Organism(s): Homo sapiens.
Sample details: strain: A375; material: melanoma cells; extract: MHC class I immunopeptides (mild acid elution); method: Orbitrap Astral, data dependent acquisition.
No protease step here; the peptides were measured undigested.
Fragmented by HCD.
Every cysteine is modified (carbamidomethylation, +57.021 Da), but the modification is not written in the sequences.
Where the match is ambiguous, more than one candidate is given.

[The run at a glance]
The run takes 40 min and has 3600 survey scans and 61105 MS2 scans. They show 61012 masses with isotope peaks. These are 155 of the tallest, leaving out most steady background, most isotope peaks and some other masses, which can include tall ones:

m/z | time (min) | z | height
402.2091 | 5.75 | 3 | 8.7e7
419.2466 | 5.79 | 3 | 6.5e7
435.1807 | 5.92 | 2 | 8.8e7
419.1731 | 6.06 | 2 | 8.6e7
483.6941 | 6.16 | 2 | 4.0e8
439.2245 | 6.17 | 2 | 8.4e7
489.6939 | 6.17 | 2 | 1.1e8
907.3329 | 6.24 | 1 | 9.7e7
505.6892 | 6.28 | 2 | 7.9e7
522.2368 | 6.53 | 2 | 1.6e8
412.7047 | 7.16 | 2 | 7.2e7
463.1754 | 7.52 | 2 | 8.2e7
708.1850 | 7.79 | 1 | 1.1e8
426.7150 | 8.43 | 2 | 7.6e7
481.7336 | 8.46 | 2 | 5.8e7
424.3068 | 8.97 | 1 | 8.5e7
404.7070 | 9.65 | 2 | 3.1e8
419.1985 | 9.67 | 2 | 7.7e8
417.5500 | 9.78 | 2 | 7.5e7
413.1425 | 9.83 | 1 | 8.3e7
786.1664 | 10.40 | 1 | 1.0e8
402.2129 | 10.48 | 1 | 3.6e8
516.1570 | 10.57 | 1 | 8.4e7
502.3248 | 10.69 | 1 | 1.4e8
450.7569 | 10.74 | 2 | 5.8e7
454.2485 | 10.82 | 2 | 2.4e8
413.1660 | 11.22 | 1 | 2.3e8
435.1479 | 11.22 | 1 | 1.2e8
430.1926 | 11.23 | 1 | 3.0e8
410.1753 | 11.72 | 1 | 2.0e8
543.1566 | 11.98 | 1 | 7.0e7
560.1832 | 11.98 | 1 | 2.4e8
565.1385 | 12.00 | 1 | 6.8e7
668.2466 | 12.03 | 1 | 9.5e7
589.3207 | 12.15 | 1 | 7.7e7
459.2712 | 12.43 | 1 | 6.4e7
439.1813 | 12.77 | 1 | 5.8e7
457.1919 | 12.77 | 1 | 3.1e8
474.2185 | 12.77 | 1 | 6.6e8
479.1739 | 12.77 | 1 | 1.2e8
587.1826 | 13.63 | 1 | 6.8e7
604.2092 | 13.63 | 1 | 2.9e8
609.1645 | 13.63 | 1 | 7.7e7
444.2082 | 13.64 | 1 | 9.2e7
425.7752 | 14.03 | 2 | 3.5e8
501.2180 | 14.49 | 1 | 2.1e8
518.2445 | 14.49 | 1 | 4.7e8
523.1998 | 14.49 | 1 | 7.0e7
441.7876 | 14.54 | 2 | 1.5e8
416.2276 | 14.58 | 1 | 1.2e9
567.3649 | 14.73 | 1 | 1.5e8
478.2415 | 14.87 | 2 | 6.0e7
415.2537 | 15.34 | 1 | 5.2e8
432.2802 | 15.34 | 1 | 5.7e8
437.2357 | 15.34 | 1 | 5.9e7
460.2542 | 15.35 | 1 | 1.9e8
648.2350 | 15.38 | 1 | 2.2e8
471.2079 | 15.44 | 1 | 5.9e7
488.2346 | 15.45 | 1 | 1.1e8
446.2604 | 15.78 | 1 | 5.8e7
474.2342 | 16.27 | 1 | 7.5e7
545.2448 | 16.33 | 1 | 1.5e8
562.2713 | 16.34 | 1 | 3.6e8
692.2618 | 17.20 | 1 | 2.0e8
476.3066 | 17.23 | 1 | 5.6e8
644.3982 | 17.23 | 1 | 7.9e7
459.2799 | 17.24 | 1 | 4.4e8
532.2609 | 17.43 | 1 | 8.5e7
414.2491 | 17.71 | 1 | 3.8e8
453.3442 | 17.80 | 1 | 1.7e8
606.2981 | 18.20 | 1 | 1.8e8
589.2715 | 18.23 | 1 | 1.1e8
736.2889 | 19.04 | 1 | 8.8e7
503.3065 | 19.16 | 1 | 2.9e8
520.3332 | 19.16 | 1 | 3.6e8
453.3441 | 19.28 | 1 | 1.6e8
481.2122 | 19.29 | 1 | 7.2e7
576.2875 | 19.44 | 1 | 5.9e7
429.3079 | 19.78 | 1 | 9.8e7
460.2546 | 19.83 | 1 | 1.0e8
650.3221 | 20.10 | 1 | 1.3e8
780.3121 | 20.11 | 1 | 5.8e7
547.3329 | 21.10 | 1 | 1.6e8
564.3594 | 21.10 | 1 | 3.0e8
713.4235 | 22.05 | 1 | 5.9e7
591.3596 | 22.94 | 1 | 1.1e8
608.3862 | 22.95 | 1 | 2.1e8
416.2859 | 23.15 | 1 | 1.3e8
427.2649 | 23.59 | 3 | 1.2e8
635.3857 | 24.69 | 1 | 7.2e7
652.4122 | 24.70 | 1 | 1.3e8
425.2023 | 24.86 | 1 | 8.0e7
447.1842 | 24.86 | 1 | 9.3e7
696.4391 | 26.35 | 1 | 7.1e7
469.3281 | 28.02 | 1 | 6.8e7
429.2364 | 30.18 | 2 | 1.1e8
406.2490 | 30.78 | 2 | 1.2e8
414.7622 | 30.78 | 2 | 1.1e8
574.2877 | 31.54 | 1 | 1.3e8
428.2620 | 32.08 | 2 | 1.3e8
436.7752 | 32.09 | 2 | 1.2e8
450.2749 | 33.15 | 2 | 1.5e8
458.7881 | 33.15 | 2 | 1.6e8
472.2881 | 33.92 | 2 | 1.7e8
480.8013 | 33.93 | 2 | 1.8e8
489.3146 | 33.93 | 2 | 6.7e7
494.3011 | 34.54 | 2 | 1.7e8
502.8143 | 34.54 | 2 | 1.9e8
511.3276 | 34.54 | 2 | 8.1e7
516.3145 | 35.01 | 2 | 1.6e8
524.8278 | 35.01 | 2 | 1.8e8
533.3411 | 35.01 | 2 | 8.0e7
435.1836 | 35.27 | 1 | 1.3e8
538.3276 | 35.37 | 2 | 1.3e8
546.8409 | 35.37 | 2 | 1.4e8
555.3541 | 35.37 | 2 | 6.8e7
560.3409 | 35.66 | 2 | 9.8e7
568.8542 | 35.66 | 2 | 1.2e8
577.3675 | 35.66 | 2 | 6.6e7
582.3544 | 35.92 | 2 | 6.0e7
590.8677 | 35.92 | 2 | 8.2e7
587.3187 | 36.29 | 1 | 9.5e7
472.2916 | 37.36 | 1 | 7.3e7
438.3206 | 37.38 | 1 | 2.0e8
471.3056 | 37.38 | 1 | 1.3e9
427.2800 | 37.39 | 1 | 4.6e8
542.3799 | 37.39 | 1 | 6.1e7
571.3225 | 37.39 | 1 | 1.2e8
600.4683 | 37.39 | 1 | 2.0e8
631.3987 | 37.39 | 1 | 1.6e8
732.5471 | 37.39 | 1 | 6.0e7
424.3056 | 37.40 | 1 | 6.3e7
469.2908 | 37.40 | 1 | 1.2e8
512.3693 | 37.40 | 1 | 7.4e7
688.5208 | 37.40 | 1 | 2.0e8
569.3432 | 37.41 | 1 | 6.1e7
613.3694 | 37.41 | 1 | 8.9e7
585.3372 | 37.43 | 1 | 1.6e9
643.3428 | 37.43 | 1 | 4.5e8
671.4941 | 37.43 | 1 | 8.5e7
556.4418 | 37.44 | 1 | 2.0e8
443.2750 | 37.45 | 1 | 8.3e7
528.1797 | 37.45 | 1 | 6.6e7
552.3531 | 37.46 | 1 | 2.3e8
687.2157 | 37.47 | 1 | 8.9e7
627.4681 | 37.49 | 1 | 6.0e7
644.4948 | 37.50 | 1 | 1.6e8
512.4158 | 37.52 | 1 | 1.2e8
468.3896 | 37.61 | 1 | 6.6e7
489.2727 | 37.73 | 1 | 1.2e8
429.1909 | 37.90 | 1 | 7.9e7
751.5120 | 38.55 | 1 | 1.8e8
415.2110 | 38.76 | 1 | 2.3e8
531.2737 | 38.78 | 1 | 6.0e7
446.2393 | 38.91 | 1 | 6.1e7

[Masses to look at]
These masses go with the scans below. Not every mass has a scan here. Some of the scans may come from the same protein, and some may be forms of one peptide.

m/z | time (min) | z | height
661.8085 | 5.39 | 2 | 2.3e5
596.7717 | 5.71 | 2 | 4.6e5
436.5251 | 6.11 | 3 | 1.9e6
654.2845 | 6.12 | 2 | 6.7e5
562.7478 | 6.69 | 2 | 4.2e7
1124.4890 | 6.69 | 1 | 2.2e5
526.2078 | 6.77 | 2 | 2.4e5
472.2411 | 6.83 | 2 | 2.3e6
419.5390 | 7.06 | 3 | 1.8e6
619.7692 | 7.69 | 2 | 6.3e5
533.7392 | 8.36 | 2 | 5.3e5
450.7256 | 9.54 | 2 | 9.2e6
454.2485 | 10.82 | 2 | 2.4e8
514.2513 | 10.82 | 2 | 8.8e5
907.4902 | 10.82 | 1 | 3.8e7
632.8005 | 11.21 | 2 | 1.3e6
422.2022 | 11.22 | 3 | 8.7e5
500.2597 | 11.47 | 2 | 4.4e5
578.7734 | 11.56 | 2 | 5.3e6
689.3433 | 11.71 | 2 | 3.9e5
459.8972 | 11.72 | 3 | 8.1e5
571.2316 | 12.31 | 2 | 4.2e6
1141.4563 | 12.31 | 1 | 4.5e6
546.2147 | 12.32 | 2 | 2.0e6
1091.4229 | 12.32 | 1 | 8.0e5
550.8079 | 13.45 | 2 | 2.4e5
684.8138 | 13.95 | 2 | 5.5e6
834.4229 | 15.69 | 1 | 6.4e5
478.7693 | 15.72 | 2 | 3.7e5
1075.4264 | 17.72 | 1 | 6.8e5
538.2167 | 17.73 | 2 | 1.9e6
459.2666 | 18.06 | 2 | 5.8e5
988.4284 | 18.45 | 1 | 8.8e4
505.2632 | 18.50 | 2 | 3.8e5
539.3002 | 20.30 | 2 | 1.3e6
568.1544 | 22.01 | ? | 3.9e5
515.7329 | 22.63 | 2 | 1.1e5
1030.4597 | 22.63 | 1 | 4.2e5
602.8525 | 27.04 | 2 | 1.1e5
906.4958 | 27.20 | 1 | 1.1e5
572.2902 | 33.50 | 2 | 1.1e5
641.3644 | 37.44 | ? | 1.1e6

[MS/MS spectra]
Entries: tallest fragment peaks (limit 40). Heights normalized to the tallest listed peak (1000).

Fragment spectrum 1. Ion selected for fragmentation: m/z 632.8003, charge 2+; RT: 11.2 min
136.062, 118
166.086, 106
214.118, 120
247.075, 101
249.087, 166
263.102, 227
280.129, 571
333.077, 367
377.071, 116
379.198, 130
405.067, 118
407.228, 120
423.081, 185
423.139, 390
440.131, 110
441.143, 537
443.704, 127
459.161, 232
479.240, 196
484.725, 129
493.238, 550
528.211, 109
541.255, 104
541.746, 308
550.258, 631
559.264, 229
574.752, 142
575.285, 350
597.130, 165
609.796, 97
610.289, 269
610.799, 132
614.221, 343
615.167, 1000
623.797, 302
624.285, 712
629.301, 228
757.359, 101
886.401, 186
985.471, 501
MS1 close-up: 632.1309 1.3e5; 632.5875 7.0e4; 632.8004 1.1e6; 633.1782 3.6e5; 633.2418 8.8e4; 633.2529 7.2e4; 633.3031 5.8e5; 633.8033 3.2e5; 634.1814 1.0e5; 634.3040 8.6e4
Assignment: DRNKDQEVNF (99%)
Labelled peaks:
166.086  y1
280.129  y2
379.198  y3
575.285  y9^2+
629.301  b5
757.359  b6
886.401  b7
443.704  b7^2+
985.471  b8
493.238  b8^2+
550.258  b9^2+
263.102  y2-NH3
484.725  b8-NH3^2+
541.255  b9-H2O^2+
541.746  b9-NH3^2+
623.797  precursor-H2O^2+
624.285  precursor-NH3^2+
214.118  internal-VN

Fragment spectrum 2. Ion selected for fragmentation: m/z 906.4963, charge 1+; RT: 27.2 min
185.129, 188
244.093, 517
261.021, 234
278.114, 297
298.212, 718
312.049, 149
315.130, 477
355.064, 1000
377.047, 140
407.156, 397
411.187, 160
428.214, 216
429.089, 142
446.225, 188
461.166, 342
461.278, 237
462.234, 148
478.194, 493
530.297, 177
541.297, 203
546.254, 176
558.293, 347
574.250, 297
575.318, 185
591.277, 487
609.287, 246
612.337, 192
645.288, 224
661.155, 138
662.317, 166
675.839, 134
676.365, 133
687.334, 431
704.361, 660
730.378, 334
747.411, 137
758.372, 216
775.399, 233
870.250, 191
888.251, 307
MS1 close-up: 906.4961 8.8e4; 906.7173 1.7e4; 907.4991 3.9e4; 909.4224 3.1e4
Assignment: ALIYNEAL (99%)
Labelled peaks:
446.225  y4
609.287  y5
185.129  b2
298.212  b3
461.278  b4
575.318  b5
704.361  b6
775.399  b7
428.214  y4-H2O
591.277  y5-H2O
558.293  b5-NH3
687.334  b6-NH3
758.372  b7-NH3
676.365  a6
747.411  a7
315.130  internal-NEA
407.156  internal-YNE
478.194  internal-YNEA

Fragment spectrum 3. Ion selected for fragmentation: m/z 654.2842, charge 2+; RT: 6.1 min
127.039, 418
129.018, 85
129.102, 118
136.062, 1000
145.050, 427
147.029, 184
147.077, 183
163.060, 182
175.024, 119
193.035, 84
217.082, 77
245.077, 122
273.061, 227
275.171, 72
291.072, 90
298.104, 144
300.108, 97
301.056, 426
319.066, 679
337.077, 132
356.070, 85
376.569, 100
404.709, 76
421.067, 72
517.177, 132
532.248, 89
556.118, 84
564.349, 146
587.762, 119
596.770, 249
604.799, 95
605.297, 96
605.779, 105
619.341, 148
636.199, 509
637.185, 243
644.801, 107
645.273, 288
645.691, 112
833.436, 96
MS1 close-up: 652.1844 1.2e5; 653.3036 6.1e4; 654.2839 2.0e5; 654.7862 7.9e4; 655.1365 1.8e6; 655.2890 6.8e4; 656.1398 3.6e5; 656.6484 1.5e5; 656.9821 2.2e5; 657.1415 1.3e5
Assignment: DEDDDVDTKKQ (99%)
Labelled peaks:
147.077  y1
275.171  y2
619.341  y5
833.436  y7
532.248  y9^2+
596.770  y10^2+
245.077  b2
587.762  y10-H2O^2+
217.082  a2
645.273  precursor-H2O^2+

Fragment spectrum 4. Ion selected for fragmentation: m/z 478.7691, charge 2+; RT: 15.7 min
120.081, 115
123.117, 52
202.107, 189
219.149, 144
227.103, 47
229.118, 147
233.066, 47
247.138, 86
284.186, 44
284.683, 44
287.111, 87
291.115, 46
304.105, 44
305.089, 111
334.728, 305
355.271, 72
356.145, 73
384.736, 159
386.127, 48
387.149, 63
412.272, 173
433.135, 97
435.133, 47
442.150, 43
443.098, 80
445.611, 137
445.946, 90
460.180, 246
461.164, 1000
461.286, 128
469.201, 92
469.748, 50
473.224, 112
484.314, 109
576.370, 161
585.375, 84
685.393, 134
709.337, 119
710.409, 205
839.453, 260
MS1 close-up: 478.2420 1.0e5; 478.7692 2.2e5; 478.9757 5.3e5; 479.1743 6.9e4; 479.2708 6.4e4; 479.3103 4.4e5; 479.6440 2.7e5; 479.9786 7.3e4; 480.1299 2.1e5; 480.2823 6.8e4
Assignment: KLIEPEEV (75%) or IKIEPEDL (10%)
Different peptides fit this precursor.
Labelled peaks (best match):
473.224  y4
355.271  b3
484.314  b4
710.409  b6
839.453  b7
229.118  y2-H2O

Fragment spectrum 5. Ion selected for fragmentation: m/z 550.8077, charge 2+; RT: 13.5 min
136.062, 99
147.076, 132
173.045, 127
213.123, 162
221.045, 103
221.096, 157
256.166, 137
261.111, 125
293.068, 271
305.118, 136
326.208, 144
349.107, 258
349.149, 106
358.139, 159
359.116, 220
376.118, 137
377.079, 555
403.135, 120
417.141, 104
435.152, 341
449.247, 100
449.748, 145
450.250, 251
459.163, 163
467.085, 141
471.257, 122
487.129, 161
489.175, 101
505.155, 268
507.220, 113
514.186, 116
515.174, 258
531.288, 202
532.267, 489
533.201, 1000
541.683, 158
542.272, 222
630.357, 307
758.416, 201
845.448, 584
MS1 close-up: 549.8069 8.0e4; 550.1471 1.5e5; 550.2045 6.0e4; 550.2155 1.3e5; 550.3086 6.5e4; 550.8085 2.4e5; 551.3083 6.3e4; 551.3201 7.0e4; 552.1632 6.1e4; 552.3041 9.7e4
Assignment: AAISQVDRLQ (99%)
Labelled peaks:
147.076  y1
531.288  y4
630.357  y5
758.416  y6
845.448  y7
256.166  b3
471.257  b5

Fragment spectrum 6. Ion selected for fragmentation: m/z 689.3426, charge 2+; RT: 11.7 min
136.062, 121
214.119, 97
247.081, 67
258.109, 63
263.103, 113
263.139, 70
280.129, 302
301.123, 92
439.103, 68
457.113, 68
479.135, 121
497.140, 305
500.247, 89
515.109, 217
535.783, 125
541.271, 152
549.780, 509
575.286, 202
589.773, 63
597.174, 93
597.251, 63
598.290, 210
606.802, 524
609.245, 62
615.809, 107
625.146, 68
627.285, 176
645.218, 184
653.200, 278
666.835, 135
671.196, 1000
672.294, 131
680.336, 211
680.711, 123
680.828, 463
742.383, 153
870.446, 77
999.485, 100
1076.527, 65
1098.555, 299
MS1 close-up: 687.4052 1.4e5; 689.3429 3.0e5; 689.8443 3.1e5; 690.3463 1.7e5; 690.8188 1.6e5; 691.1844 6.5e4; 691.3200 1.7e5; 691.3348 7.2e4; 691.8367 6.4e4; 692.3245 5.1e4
Against scan 1, the neutral mass is about 113.08 Da heavier. Recurring here: scan 1's y2 and y9^2+. Shifted by that mass, divided by the ion's charge: scan 1's b5 to 742.383 (b6 here), b6 to 870.446 (b7 here), b7 to 999.485 (b8 here), b7^2+ to 500.247 (b8^2+ here), b8 to 1098.555 (b9 here).
Assignment: LDRNKDQEVNF (99%)
Labelled peaks:
280.129  y2
575.286  y9^2+
742.383  b6
870.446  b7
999.485  b8
500.247  b8^2+
1098.555  b9
549.780  b9^2+
606.802  b10^2+
263.103  y2-NH3
541.271  b9-NH3^2+
598.290  b10-NH3^2+
680.336  precursor-H2O^2+
680.828  precursor-NH3^2+
214.119  internal-VN
258.109  internal-QE

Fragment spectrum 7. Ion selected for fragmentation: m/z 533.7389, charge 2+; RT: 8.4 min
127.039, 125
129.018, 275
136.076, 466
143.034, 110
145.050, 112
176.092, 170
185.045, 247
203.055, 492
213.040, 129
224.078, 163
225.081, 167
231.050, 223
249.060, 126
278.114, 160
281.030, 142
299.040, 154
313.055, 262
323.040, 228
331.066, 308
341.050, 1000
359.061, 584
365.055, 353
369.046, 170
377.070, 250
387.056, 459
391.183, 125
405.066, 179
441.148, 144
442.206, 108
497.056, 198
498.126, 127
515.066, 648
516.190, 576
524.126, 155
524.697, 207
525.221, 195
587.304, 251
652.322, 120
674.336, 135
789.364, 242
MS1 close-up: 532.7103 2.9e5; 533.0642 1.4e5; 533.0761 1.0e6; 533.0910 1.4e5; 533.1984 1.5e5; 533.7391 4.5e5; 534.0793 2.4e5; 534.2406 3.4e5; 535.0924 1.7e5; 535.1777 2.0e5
Assignment: YNDSPVKDE (99%)
Labelled peaks:
391.183  y3
587.304  y5
674.336  y6
789.364  y7
278.114  b2
525.221  precursor-NH3^2+
136.076  Y immonium

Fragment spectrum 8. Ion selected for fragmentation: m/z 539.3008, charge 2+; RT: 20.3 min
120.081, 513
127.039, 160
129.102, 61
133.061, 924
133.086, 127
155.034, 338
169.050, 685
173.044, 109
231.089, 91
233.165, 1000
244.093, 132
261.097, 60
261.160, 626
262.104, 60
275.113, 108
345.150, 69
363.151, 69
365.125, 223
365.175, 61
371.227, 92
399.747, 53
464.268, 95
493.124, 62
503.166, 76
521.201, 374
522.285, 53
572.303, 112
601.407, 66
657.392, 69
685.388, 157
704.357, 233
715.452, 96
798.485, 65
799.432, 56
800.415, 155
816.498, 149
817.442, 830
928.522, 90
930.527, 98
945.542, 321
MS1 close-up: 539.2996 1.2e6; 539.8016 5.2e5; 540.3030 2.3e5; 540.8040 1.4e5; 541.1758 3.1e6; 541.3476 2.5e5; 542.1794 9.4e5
Assignment: FLIKVNTEN (99%)
Labelled peaks:
133.061  y1
262.104  y2
363.151  y3
704.357  y6
817.442  y7
930.527  y8
261.160  b2
601.407  b5
715.452  b6
816.498  b7
945.542  b8
244.093  y2-H2O
799.432  y7-H2O
800.415  y7-NH3
798.485  b7-H2O
399.747  b7-H2O^2+
928.522  b8-NH3
464.268  b8-H2O^2+
233.165  a2
120.081  F immonium

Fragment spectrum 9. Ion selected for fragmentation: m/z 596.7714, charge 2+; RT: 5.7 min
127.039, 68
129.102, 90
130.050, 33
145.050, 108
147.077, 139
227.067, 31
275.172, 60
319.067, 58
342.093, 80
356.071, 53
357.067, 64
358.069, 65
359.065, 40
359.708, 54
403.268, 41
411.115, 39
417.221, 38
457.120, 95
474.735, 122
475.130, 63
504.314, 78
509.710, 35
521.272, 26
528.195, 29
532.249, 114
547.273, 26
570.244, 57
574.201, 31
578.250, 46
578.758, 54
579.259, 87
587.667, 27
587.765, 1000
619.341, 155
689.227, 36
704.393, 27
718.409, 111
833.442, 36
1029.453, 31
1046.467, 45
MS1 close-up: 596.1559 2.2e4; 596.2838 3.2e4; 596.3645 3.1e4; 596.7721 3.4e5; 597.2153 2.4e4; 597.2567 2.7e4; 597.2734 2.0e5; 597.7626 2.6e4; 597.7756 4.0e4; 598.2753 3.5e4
Compared with scan 3, the neutral mass is about 115.03 Da lighter. Recurring here: that scan's y1, y2, y5, y7 and y9^2+.
Assignment: EDDDVDTKKQ (99%)
Labelled peaks:
147.077  y1
275.172  y2
403.268  y3
504.314  y4
619.341  y5
718.409  y6
359.708  y6^2+
833.442  y7
417.221  y7^2+
474.735  y8^2+
532.249  y9^2+
475.130  b4
574.201  b5
689.227  b6
1046.467  b9
130.050  y1-NH3
227.067  b2-H2O
342.093  b3-H2O
457.120  b4-H2O
587.765  precursor-H2O^2+

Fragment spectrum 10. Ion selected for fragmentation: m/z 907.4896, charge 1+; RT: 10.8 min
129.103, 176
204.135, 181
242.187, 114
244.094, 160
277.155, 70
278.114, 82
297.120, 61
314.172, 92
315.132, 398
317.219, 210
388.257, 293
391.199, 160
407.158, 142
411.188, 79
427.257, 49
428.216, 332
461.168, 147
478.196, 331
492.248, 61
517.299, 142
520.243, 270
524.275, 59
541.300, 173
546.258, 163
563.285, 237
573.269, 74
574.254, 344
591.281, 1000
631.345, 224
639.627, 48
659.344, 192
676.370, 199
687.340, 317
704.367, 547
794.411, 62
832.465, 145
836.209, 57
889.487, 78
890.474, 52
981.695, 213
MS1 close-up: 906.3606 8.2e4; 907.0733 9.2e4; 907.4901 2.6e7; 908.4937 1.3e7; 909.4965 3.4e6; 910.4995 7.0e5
Assignment: IYNEALKG (99%)
Labelled peaks:
204.135  y2
317.219  y3
388.257  y4
517.299  y5
631.345  y6
794.411  y7
277.155  b2
391.199  b3
520.243  b4
591.281  b5
704.367  b6
832.465  b7
573.269  b5-H2O
574.254  b5-NH3
687.340  b6-NH3
492.248  a4
563.285  a5
676.370  a6
889.487  precursor-H2O
890.474  precursor-NH3
242.187  internal-LK
244.094  internal-NE
278.114  internal-YN
297.120  internal-NEA-H2O
314.172  internal-EAL
315.132  internal-NEA
407.158  internal-YNE
428.216  internal-NEAL
478.196  internal-YNEA

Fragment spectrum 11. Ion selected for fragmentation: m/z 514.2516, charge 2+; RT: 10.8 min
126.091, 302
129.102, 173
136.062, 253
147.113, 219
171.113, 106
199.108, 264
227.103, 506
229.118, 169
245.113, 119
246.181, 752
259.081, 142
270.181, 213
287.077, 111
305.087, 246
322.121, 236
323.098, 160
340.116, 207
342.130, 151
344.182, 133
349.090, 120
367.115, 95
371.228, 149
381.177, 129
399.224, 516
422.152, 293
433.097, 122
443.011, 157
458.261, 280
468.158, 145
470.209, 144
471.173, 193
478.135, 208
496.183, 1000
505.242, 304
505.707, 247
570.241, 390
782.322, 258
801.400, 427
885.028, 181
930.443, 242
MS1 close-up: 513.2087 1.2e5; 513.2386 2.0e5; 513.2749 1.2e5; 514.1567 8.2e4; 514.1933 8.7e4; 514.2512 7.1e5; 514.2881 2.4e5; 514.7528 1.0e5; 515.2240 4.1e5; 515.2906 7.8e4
Assignment: PEDEVPDVK (99%)
Labelled peaks:
147.113  y1
246.181  y2
458.261  y4
801.400  y7
930.443  y8
227.103  b2
342.130  b3
471.173  b4
570.241  b5
782.322  b7
129.102  y1-H2O
344.182  y3-NH3
199.108  a2
505.242  precursor-H2O^2+
229.118  internal-EV

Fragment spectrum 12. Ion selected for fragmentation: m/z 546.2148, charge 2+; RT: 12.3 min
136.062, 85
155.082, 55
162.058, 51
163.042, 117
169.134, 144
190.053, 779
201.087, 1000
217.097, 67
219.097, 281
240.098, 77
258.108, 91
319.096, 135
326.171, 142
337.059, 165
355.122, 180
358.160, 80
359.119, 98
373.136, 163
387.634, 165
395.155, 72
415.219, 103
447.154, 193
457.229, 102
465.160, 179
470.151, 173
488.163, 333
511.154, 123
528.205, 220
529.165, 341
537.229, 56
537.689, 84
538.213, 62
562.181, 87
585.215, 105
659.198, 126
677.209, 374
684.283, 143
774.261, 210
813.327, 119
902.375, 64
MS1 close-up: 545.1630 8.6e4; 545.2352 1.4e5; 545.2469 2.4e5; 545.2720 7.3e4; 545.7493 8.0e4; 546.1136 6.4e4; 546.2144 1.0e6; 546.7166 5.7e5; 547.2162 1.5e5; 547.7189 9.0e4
Assignment: (+42.01)-M(+15.99)EQDDPVEA (99%)
Labelled peaks:
219.097  y2
415.219  y4
902.375  y8
190.053  b1
319.096  b2
447.154  b3
562.181  b4
677.209  b5
774.261  b6
201.087  y2-H2O
659.198  b5-H2O
162.058  a1
240.098  internal-EQ-H2O
258.108  internal-EQ
326.171  internal-PVE
355.122  internal-EQD-H2O
359.119  internal-QDD
373.136  internal-EQD
488.163  internal-EQDD

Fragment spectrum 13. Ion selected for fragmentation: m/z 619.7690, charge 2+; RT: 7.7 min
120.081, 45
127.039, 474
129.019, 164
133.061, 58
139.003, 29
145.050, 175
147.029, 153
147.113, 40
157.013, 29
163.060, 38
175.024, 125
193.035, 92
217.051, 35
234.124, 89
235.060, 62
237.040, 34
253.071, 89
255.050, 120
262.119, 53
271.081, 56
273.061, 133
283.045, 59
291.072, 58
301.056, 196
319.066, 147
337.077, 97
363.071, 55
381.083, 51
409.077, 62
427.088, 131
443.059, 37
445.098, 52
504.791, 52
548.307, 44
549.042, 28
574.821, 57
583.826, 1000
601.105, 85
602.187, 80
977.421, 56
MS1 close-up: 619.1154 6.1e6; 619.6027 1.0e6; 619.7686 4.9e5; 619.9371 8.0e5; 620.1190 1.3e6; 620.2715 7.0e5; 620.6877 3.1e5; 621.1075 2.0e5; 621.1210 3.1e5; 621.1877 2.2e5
Assignment: NFDEASKNEAN (60%) or something unlisted (40%)
Labelled peaks:
133.061  y1
977.421  y9
262.119  b2
234.124  a2
120.081  F immonium

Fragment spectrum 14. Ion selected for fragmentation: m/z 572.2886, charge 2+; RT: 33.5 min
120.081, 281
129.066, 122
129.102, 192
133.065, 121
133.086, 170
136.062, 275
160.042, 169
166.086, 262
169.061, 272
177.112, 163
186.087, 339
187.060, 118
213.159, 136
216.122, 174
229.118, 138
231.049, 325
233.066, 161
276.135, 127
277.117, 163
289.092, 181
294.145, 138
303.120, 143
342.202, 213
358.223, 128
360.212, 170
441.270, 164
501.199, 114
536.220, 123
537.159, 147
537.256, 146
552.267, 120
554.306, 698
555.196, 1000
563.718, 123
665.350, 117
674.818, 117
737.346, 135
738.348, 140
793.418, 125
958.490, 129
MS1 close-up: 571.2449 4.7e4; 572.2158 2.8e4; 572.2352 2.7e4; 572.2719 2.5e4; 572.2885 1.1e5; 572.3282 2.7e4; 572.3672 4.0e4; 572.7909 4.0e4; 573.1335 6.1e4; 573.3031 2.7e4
Assignment: GQPDPELLQF (90%)
Labelled peaks:
166.086  y1
294.145  y2
958.490  y8
186.087  b2
737.346  b7
276.135  y2-H2O
277.117  y2-NH3
169.061  b2-NH3
552.267  internal-PDPEL
665.350  internal-PDPELL
120.081  F immonium

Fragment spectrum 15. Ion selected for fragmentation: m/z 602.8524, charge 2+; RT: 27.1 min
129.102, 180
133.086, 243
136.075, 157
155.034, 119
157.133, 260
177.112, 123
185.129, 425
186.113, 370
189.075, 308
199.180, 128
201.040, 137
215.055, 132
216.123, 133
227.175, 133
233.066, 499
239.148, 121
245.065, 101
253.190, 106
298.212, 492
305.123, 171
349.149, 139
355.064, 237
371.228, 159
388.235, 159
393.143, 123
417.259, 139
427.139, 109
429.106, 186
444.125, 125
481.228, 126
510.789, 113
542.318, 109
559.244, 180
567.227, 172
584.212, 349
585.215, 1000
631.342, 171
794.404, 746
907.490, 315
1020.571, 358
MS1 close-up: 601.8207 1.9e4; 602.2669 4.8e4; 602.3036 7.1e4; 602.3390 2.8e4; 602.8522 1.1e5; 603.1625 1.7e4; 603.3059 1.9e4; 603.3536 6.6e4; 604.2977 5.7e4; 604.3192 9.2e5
Assignment: LALIYNEALKG (90%)
Labelled peaks:
631.342  y6
794.404  y7
907.490  y8
1020.571  y9
510.789  y9^2+
185.129  b2
298.212  b3
371.228  y4-NH3
157.133  a2
136.075  Y immonium

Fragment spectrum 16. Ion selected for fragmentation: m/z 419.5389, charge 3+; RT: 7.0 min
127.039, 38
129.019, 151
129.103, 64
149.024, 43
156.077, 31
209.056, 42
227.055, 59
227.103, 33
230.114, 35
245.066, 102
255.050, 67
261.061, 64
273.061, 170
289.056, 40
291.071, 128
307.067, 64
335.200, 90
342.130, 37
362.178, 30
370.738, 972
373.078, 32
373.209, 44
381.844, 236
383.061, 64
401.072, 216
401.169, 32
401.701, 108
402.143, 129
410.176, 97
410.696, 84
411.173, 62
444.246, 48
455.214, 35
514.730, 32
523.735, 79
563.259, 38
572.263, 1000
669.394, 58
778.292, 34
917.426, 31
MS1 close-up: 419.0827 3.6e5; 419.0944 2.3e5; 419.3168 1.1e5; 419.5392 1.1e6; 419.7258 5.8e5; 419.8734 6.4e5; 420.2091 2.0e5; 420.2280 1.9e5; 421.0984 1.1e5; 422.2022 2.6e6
Assignment: IPEDDKDAPEK (99%)
Labelled peaks:
373.209  y3
444.246  y4
401.701  y7^2+
917.426  y8
523.735  y9^2+
572.263  y10^2+
381.844  y10^3+
455.214  b4
129.103  y1-H2O
514.730  y9-H2O^2+
563.259  y10-H2O^2+
342.130  internal-PED

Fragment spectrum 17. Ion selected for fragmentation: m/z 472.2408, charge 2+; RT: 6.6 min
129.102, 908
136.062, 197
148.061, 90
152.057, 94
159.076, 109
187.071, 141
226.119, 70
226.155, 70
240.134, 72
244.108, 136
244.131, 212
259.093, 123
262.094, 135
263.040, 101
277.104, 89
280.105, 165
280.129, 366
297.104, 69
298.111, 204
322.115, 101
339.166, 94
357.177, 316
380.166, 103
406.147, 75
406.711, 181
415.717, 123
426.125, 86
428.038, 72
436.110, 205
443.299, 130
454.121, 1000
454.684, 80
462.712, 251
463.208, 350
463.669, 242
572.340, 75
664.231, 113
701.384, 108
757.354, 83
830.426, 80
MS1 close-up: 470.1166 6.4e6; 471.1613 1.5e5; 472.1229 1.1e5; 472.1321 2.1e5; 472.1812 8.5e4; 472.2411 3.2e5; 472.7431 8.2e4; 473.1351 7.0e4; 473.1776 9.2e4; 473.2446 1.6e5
Assignment: (+42.01)-AEEEAPKK (90%)
Labelled peaks:
443.299  y4
572.340  y5
701.384  y6
830.426  y7
415.717  y7^2+
129.102  y1-H2O
406.711  y7-H2O^2+

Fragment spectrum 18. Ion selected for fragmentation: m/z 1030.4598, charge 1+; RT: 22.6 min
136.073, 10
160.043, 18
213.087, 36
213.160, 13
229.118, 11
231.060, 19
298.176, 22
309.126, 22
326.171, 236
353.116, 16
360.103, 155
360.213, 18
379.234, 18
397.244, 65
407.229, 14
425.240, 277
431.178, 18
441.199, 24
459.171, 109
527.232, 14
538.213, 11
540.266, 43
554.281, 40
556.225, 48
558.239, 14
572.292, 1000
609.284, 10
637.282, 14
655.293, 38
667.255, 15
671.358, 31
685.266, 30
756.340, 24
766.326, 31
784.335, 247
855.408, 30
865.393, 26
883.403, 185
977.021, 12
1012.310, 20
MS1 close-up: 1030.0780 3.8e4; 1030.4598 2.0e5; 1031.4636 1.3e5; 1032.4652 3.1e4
Assignment: DDEVPDLVE (99%)
Labelled peaks:
360.213  y3
572.292  y5
671.358  y6
231.060  b2
360.103  b3
459.171  b4
556.225  b5
784.335  b7
883.403  b8
229.118  y2-H2O
554.281  y5-H2O
538.213  b5-H2O
766.326  b7-H2O
865.393  b8-H2O
431.178  a4
756.340  a7
855.408  a8
213.087  internal-PD
213.160  internal-LV
326.171  internal-EVP
425.240  internal-VPDL
441.199  internal-DEVP

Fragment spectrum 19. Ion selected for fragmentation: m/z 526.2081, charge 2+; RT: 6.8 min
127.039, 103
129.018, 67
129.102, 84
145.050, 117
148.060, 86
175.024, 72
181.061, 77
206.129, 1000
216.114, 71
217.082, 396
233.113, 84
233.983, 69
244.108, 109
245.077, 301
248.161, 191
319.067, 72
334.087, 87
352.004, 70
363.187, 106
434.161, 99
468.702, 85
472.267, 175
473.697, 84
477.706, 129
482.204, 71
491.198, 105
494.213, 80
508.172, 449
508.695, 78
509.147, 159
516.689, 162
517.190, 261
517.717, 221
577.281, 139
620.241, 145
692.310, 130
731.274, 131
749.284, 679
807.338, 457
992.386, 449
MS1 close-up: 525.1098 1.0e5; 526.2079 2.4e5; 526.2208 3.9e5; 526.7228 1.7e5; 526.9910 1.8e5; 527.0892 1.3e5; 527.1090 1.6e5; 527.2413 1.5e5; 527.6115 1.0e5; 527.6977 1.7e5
Compared with scan 3, the neutral mass is about 256.15 Da lighter. Shared peaks include scan 3's b2. Shifted by that mass: scan 3's y5 to 363.187 (y3 here), y7 to 577.281 (y5 here).
Assignment: DEDDDVDTK (99%)
Labelled peaks:
248.161  y2
363.187  y3
577.281  y5
692.310  y6
807.338  y7
245.077  b2
129.102  y1-H2O
217.082  a2

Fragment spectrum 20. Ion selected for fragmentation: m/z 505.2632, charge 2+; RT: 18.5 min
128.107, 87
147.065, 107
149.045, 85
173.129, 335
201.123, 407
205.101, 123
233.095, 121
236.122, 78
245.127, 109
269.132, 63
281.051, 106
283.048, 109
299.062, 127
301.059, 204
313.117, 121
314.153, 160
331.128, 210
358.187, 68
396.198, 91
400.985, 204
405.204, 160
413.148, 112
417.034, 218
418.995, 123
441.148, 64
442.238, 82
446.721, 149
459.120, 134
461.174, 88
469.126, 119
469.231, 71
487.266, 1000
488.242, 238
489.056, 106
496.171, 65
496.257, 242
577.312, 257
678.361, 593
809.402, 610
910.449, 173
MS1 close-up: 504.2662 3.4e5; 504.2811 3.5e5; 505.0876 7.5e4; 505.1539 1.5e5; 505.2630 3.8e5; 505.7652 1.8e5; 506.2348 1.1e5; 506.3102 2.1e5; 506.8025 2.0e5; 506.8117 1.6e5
Assignment: VTMTASRML (99%)
Labelled peaks:
577.312  y5
678.361  y6
809.402  y7
405.204  y7^2+
910.449  y8
201.123  b2
245.127  y4-NH3^2+
396.198  y7-H2O^2+
446.721  y8-H2O^2+
314.153  b3-H2O
173.129  a2
496.257  precursor-H2O^2+
205.101  internal-TM-CO
233.095  internal-TM

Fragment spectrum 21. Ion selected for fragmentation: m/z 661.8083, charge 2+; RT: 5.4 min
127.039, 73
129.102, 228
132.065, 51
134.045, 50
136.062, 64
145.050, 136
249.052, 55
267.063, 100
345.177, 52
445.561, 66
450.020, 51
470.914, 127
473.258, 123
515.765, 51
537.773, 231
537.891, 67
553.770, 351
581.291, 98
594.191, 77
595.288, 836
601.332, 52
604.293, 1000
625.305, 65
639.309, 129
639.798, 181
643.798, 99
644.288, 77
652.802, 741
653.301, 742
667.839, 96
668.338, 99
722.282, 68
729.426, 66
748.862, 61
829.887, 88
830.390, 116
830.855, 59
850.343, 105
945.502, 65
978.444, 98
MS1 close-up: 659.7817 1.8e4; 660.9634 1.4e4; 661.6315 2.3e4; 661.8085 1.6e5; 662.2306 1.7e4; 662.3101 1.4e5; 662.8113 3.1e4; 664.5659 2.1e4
Assignment: DTKKQKTDEDD (99%)
Labelled peaks:
134.045  y1
594.191  y5
722.282  y6
850.343  y7
978.444  y8
553.770  y9^2+
604.293  y10^2+
345.177  b3
601.332  b5
729.426  b6
945.502  b8
537.773  b9^2+
595.288  b10^2+
652.802  precursor-H2O^2+
653.301  precursor-NH3^2+

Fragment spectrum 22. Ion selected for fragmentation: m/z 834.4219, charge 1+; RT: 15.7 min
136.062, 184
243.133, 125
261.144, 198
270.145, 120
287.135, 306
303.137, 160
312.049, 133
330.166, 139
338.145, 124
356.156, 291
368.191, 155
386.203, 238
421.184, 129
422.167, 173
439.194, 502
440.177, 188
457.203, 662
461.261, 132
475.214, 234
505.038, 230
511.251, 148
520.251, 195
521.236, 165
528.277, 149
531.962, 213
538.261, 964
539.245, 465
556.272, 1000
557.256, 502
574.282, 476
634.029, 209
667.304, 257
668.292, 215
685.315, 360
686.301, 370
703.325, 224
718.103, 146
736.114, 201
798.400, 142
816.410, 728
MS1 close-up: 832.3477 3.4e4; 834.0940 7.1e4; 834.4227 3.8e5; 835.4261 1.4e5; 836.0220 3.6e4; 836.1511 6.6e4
Assignment: ANTSTVEL (99%)
Labelled peaks:
261.144  y2
461.261  y4
287.135  b3
475.214  b5
574.282  b6
703.325  b7
243.133  y2-H2O
356.156  b4-H2O
457.203  b5-H2O
556.272  b6-H2O
557.256  b6-NH3
685.315  b7-H2O
686.301  b7-NH3
816.410  precursor-H2O
330.166  internal-TVE

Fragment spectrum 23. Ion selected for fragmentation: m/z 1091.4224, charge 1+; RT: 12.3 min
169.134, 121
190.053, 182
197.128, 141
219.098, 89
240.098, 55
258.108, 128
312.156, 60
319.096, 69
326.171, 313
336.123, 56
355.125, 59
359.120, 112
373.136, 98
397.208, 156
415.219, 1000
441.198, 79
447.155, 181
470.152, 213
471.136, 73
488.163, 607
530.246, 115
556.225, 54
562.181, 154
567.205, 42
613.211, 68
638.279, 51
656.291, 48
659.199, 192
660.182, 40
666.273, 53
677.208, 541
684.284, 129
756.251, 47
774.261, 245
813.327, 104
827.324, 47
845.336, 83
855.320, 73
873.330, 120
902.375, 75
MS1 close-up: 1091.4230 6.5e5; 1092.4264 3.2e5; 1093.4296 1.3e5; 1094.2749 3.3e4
Same neutral mass as scan 12, at another charge and at about the same time. Shared peaks include that scan's b2, b3, b4, b5, b6, y2, y4 and y8.
Assignment: (+42.01)-M(+15.99)EQDDPVEA (99%)
Labelled peaks:
219.098  y2
415.219  y4
530.246  y5
902.375  y8
190.053  b1
319.096  b2
447.155  b3
562.181  b4
677.208  b5
774.261  b6
873.330  b7
397.208  y4-H2O
613.211  b5-CH4SO
659.199  b5-H2O
660.182  b5-NH3
756.251  b6-H2O
855.320  b7-H2O
845.336  a7
169.134  internal-PV-CO
197.128  internal-PV
240.098  internal-EQ-H2O
258.108  internal-EQ
312.156  internal-DPV
326.171  internal-PVE
355.125  internal-EQD-H2O
359.120  internal-QDD
373.136  internal-EQD
441.198  internal-DPVE
488.163  internal-EQDD

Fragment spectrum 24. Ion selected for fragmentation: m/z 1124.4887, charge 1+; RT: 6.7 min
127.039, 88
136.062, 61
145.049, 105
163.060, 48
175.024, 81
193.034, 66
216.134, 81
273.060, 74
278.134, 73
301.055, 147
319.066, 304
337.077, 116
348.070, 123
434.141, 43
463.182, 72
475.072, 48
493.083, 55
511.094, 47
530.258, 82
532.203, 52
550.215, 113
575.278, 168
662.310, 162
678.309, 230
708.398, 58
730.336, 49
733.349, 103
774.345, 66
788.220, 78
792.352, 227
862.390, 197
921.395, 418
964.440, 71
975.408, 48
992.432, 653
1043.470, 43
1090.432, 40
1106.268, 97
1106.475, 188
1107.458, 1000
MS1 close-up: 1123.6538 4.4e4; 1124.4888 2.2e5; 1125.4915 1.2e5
Assignment: FDEASKNEAN (99%)
Labelled peaks:
575.278  y5
662.310  y6
733.349  y7
862.390  y8
463.182  b4
550.215  b5
678.309  b6
792.352  b7
921.395  b8
992.432  b9
532.203  b5-H2O
774.345  b7-H2O
975.408  b9-NH3
964.440  a9
1106.475  precursor-H2O
1107.458  precursor-NH3
216.134  internal-SK

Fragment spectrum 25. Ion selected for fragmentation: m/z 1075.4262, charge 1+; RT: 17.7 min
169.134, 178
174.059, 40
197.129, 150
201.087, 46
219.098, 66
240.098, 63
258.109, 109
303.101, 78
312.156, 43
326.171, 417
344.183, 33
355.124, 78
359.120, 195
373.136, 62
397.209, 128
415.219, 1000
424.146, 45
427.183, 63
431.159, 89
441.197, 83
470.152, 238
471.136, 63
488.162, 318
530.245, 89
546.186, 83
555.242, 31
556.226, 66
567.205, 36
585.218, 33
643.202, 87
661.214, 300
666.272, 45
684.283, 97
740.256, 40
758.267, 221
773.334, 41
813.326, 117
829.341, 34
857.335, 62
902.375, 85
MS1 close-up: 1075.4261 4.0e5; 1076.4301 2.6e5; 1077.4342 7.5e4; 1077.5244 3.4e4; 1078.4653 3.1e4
Against scan 12, this peptide measures about 16.00 Da lighter. The peaks in common include that scan's y2, y4 and y8. Shifted by that mass: scan 12's b1 to 174.059, b2 to 303.101, b3 to 431.159, b4 to 546.186, b5 to 661.214.
Assignment: (+42.01)-MEQDDPVEA (99%)
Labelled peaks:
219.098  y2
415.219  y4
530.245  y5
773.334  y7
902.375  y8
174.059  b1
303.101  b2
431.159  b3
546.186  b4
661.214  b5
758.267  b6
857.335  b7
201.087  y2-H2O
397.209  y4-H2O
643.202  b5-H2O
740.256  b6-H2O
829.341  a7
169.134  internal-PV-CO
197.129  internal-PV
240.098  internal-EQ-H2O
258.109  internal-EQ
312.156  internal-DPV
326.171  internal-PVE
355.124  internal-EQD-H2O
359.120  internal-QDD
373.136  internal-EQD
427.183  internal-DDPV
441.197  internal-DPVE
488.162  internal-EQDD

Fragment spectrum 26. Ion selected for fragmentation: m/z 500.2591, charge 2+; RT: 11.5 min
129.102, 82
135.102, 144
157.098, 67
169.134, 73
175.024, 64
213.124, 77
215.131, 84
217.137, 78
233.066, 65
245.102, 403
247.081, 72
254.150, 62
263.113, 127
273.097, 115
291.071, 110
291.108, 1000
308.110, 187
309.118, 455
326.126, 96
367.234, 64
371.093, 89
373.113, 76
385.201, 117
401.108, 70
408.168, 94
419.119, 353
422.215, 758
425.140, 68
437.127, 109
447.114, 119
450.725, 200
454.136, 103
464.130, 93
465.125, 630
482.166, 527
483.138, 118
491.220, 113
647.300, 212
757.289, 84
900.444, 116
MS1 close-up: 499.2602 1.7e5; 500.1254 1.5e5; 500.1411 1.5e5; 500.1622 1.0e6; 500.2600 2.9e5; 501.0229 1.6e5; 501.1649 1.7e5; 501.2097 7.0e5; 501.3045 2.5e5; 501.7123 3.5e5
Assignment: VGPVDEVRE (99%)
Labelled peaks:
647.300  y5
422.215  y7^2+
900.444  y8
450.725  y8^2+
157.098  b2
254.150  b3
129.102  a2

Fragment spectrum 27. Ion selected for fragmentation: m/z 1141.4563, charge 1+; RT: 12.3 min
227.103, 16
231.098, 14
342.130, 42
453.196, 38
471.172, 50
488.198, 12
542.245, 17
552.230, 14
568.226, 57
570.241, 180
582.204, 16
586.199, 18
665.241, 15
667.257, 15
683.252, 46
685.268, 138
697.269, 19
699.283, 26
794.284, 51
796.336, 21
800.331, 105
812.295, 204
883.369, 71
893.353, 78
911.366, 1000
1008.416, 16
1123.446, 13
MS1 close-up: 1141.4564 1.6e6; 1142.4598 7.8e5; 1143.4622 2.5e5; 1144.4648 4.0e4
Assignment: DPEPEDEVPD (99%)
Labelled peaks:
231.098  y2
800.331  y7
342.130  b3
568.226  b5
683.252  b6
812.295  b7
911.366  b8
1008.416  b9
685.268  y6-H2O
665.241  b6-H2O
794.284  b7-H2O
893.353  b8-H2O
883.369  a8
1123.446  precursor-H2O
227.103  internal-PE
453.196  internal-PEPE
471.172  internal-EPED
570.241  internal-PEDEV
697.269  internal-PEPEDE

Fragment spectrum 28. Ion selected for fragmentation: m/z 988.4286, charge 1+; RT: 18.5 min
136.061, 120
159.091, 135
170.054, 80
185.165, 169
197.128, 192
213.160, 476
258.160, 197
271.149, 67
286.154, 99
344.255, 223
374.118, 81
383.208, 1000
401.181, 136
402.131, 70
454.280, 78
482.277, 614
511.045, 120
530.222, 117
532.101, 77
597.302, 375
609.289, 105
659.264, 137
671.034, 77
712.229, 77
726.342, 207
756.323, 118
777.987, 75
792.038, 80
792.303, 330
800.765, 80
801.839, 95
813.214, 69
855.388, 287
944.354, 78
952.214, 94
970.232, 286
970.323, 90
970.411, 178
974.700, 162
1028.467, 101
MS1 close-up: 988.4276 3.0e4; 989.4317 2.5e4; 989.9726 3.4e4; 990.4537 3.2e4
Assignment: PVWVDEED (99%)
Labelled peaks:
792.303  y6
197.128  b2
383.208  b3
482.277  b4
597.302  b5
726.342  b6
855.388  b7
374.118  y3-H2O
454.280  a4
970.411  precursor-H2O
258.160  internal-VW-CO
286.154  internal-VW
401.181  internal-WVD
530.222  internal-WVDE
159.091  W immonium

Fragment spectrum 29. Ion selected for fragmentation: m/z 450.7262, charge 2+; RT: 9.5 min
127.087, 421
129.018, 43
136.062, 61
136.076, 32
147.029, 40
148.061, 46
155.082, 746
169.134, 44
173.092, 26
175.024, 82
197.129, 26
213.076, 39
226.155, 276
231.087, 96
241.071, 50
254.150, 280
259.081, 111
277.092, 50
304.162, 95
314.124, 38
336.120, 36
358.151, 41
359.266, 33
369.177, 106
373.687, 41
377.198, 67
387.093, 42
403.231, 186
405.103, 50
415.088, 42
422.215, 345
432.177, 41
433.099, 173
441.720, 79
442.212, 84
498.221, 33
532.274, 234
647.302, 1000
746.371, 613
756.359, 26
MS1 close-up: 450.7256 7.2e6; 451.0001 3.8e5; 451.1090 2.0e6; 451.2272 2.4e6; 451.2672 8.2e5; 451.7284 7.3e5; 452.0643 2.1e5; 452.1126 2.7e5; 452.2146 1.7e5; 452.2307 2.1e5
Against scan 26, the neutral mass is about 99.07 Da lighter. The peaks in common include scan 26's y5 and y7^2+. Shifted by that mass: scan 26's b3 to 155.082 (b2 here).
Assignment: GPVDEVRE (99%)
Labelled peaks:
148.061  y1
304.162  y2
403.231  y3
532.274  y4
647.302  y5
746.371  y6
373.687  y6^2+
422.215  y7^2+
155.082  b2
254.150  b3
369.177  b4
498.221  b5
377.198  b7^2+
127.087  a2
226.155  a3
441.720  precursor-H2O^2+
442.212  precursor-NH3^2+
169.134  internal-PV-CO
197.129  internal-PV

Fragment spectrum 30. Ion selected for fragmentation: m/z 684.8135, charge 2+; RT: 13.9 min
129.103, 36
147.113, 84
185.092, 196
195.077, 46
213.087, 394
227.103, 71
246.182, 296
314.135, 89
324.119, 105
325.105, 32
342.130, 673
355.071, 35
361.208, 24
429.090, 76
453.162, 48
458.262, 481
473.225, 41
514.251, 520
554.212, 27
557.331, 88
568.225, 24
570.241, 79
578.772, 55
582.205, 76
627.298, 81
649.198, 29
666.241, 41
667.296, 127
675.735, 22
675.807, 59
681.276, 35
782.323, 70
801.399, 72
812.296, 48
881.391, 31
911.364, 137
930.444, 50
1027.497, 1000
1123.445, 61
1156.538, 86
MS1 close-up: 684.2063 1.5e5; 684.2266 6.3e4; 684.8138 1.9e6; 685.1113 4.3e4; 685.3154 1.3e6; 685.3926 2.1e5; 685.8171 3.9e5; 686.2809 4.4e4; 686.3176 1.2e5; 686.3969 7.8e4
Compared with scan 27, the neutral mass is about 227.16 Da heavier. Shared peaks include scan 27's b3, b5, b7 and b8. Shifted by that mass: that scan's y2 to 458.262 (y4 here), y7 to 1027.497 (y9 here).
Assignment: DPEPEDEVPDVK (99%)
Labelled peaks:
147.113  y1
246.182  y2
361.208  y3
458.262  y4
557.331  y5
801.399  y7
930.444  y8
1027.497  y9
514.251  y9^2+
1156.538  y10
578.772  y10^2+
627.298  y11^2+
213.087  b2
342.130  b3
568.225  b5
812.296  b7
911.364  b8
1123.445  b10
129.103  y1-H2O
195.077  b2-H2O
324.119  b3-H2O
185.092  a2
314.135  a3
675.807  precursor-H2O^2+
227.103  internal-PE
570.241  internal-PEDEV
667.296  internal-PEDEVP

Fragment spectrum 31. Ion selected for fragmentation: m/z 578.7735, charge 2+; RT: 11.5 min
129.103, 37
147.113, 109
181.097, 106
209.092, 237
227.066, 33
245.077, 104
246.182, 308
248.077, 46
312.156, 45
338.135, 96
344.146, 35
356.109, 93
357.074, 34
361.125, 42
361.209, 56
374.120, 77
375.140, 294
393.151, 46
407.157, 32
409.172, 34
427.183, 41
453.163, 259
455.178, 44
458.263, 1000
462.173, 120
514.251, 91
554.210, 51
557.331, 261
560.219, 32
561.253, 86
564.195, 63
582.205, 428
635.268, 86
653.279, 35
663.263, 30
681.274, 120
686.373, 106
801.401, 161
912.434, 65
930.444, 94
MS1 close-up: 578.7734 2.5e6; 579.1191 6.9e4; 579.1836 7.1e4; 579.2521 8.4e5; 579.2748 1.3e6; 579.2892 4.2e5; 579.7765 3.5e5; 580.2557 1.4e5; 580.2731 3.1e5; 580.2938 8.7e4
Compared with scan 11, this peptide measures about 129.04 Da heavier. Shared peaks include scan 11's y1, y2, y4, y7 and y8.
Assignment: EPEDEVPDVK (99%)
Labelled peaks:
147.113  y1
246.182  y2
361.209  y3
458.263  y4
557.331  y5
686.373  y6
801.401  y7
930.444  y8
514.251  y9^2+
129.103  y1-H2O
912.434  y8-H2O
209.092  b2-H2O
338.135  b3-H2O
453.163  b4-H2O
582.205  b5-H2O
681.274  b6-H2O
227.066  internal-ED-H2O
245.077  internal-ED
312.156  internal-VPD
344.146  internal-DEV
356.109  internal-EDE-H2O
374.120  internal-EDE

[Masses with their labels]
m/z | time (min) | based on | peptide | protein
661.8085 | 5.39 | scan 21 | DTKKQKTDEDD | PTMA
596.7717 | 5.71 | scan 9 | EDDDVDTKKQ | PTMA
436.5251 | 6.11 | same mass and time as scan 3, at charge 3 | DEDDDVDTKKQ | PTMA
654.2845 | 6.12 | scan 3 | DEDDDVDTKKQ | PTMA
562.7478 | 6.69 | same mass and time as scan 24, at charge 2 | FDEASKNEAN | BTF3 (or a close relative)
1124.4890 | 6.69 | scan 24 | FDEASKNEAN | BTF3 (or a close relative)
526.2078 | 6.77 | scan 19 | DEDDDVDTK | PTMA
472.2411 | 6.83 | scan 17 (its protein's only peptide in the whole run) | (+42.01)-AEEEAPKK | FZD1 (rests on one peptide)
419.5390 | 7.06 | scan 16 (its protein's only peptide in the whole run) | IPEDDKDAPEK | XPNPEP3 (rests on one peptide)
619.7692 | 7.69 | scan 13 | NFDEASKNEAN (uncertain) | BTF3 (or a close relative), if the peptide is right
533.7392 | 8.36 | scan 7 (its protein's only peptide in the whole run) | YNDSPVKDE | FUCA1 (rests on one peptide)
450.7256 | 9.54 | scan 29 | GPVDEVRE | CTSD
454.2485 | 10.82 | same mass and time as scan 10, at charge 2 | IYNEALKG | S100A6
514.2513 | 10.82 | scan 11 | PEDEVPDVK | MRPS5
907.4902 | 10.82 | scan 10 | IYNEALKG | S100A6
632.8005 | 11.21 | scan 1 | DRNKDQEVNF | S100A6
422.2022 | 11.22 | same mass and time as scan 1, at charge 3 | DRNKDQEVNF | S100A6
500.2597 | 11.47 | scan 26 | VGPVDEVRE | CTSD
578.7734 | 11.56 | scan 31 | EPEDEVPDVK | MRPS5
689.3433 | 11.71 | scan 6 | LDRNKDQEVNF | S100A6
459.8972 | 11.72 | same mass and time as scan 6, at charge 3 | LDRNKDQEVNF | S100A6
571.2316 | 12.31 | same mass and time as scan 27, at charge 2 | DPEPEDEVPD | MRPS5
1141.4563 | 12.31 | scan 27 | DPEPEDEVPD | MRPS5
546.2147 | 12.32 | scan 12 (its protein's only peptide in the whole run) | (+42.01)-M(+15.99)EQDDPVEA | ANTKMT (rests on one peptide)
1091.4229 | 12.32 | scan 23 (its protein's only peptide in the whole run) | (+42.01)-M(+15.99)EQDDPVEA | ANTKMT (rests on one peptide)
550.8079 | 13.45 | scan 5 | AAISQVDRLQ | CLTA
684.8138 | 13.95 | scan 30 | DPEPEDEVPDVK | MRPS5
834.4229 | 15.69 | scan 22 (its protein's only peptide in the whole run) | ANTSTVEL | POP7 (rests on one peptide)
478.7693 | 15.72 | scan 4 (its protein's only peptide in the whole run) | KLIEPEEV (uncertain) | ETV4 (or a close relative), if the peptide is right (rests on one peptide)
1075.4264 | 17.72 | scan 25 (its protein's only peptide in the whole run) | (+42.01)-MEQDDPVEA | ANTKMT (rests on one peptide)
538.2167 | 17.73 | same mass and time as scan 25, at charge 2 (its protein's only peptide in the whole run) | (+42.01)-MEQDDPVEA | ANTKMT (rests on one peptide)
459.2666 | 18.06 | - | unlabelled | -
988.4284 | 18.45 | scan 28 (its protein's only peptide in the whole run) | PVWVDEED | UTP18 (rests on one peptide)
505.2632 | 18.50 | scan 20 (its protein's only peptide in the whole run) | VTMTASRML | PEF1 (rests on one peptide)
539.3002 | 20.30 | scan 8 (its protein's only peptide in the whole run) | FLIKVNTEN | NUDCD1 (rests on one peptide)
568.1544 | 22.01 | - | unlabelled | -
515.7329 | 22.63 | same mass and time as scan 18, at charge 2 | DDEVPDLVE | BTF3
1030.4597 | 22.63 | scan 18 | DDEVPDLVE | BTF3
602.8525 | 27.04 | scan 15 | LALIYNEALKG | S100A6
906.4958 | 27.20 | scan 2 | ALIYNEAL | S100A6
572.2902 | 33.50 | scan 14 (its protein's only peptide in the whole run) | GQPDPELLQF | CSPG4 (rests on one peptide)
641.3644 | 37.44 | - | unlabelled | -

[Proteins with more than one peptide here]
- Scans 1, 2, 6, 10 and 15: 5 peptides of Protein S100-A6 (S100A6, P06703). These scans cover residues 60-70 and 80-90 of its 90 residues.
- Scans 3, 9, 19 and 21: 4 peptides of Prothymosin alpha (PTMA, P06454). These scans cover residues 95-111 of its 111 residues.
- Scans 11, 27, 30 and 31: 4 peptides of Small ribosomal subunit protein uS5m (MRPS5, P82675). These scans cover residues 394-405 of its 430 residues.
- Scans 18 and 24: 2 peptides of Transcription factor BTF3 (BTF3, P20290). These scans cover residues 187-195 and 197-206 of its 206 residues. 1 of the peptides could also come from a close relative. Scan 13 may belong here too.
- Scans 26 and 29: 2 peptides of Cathepsin D (CTSD, P07339). These scans cover residues 302-310 of its 412 residues.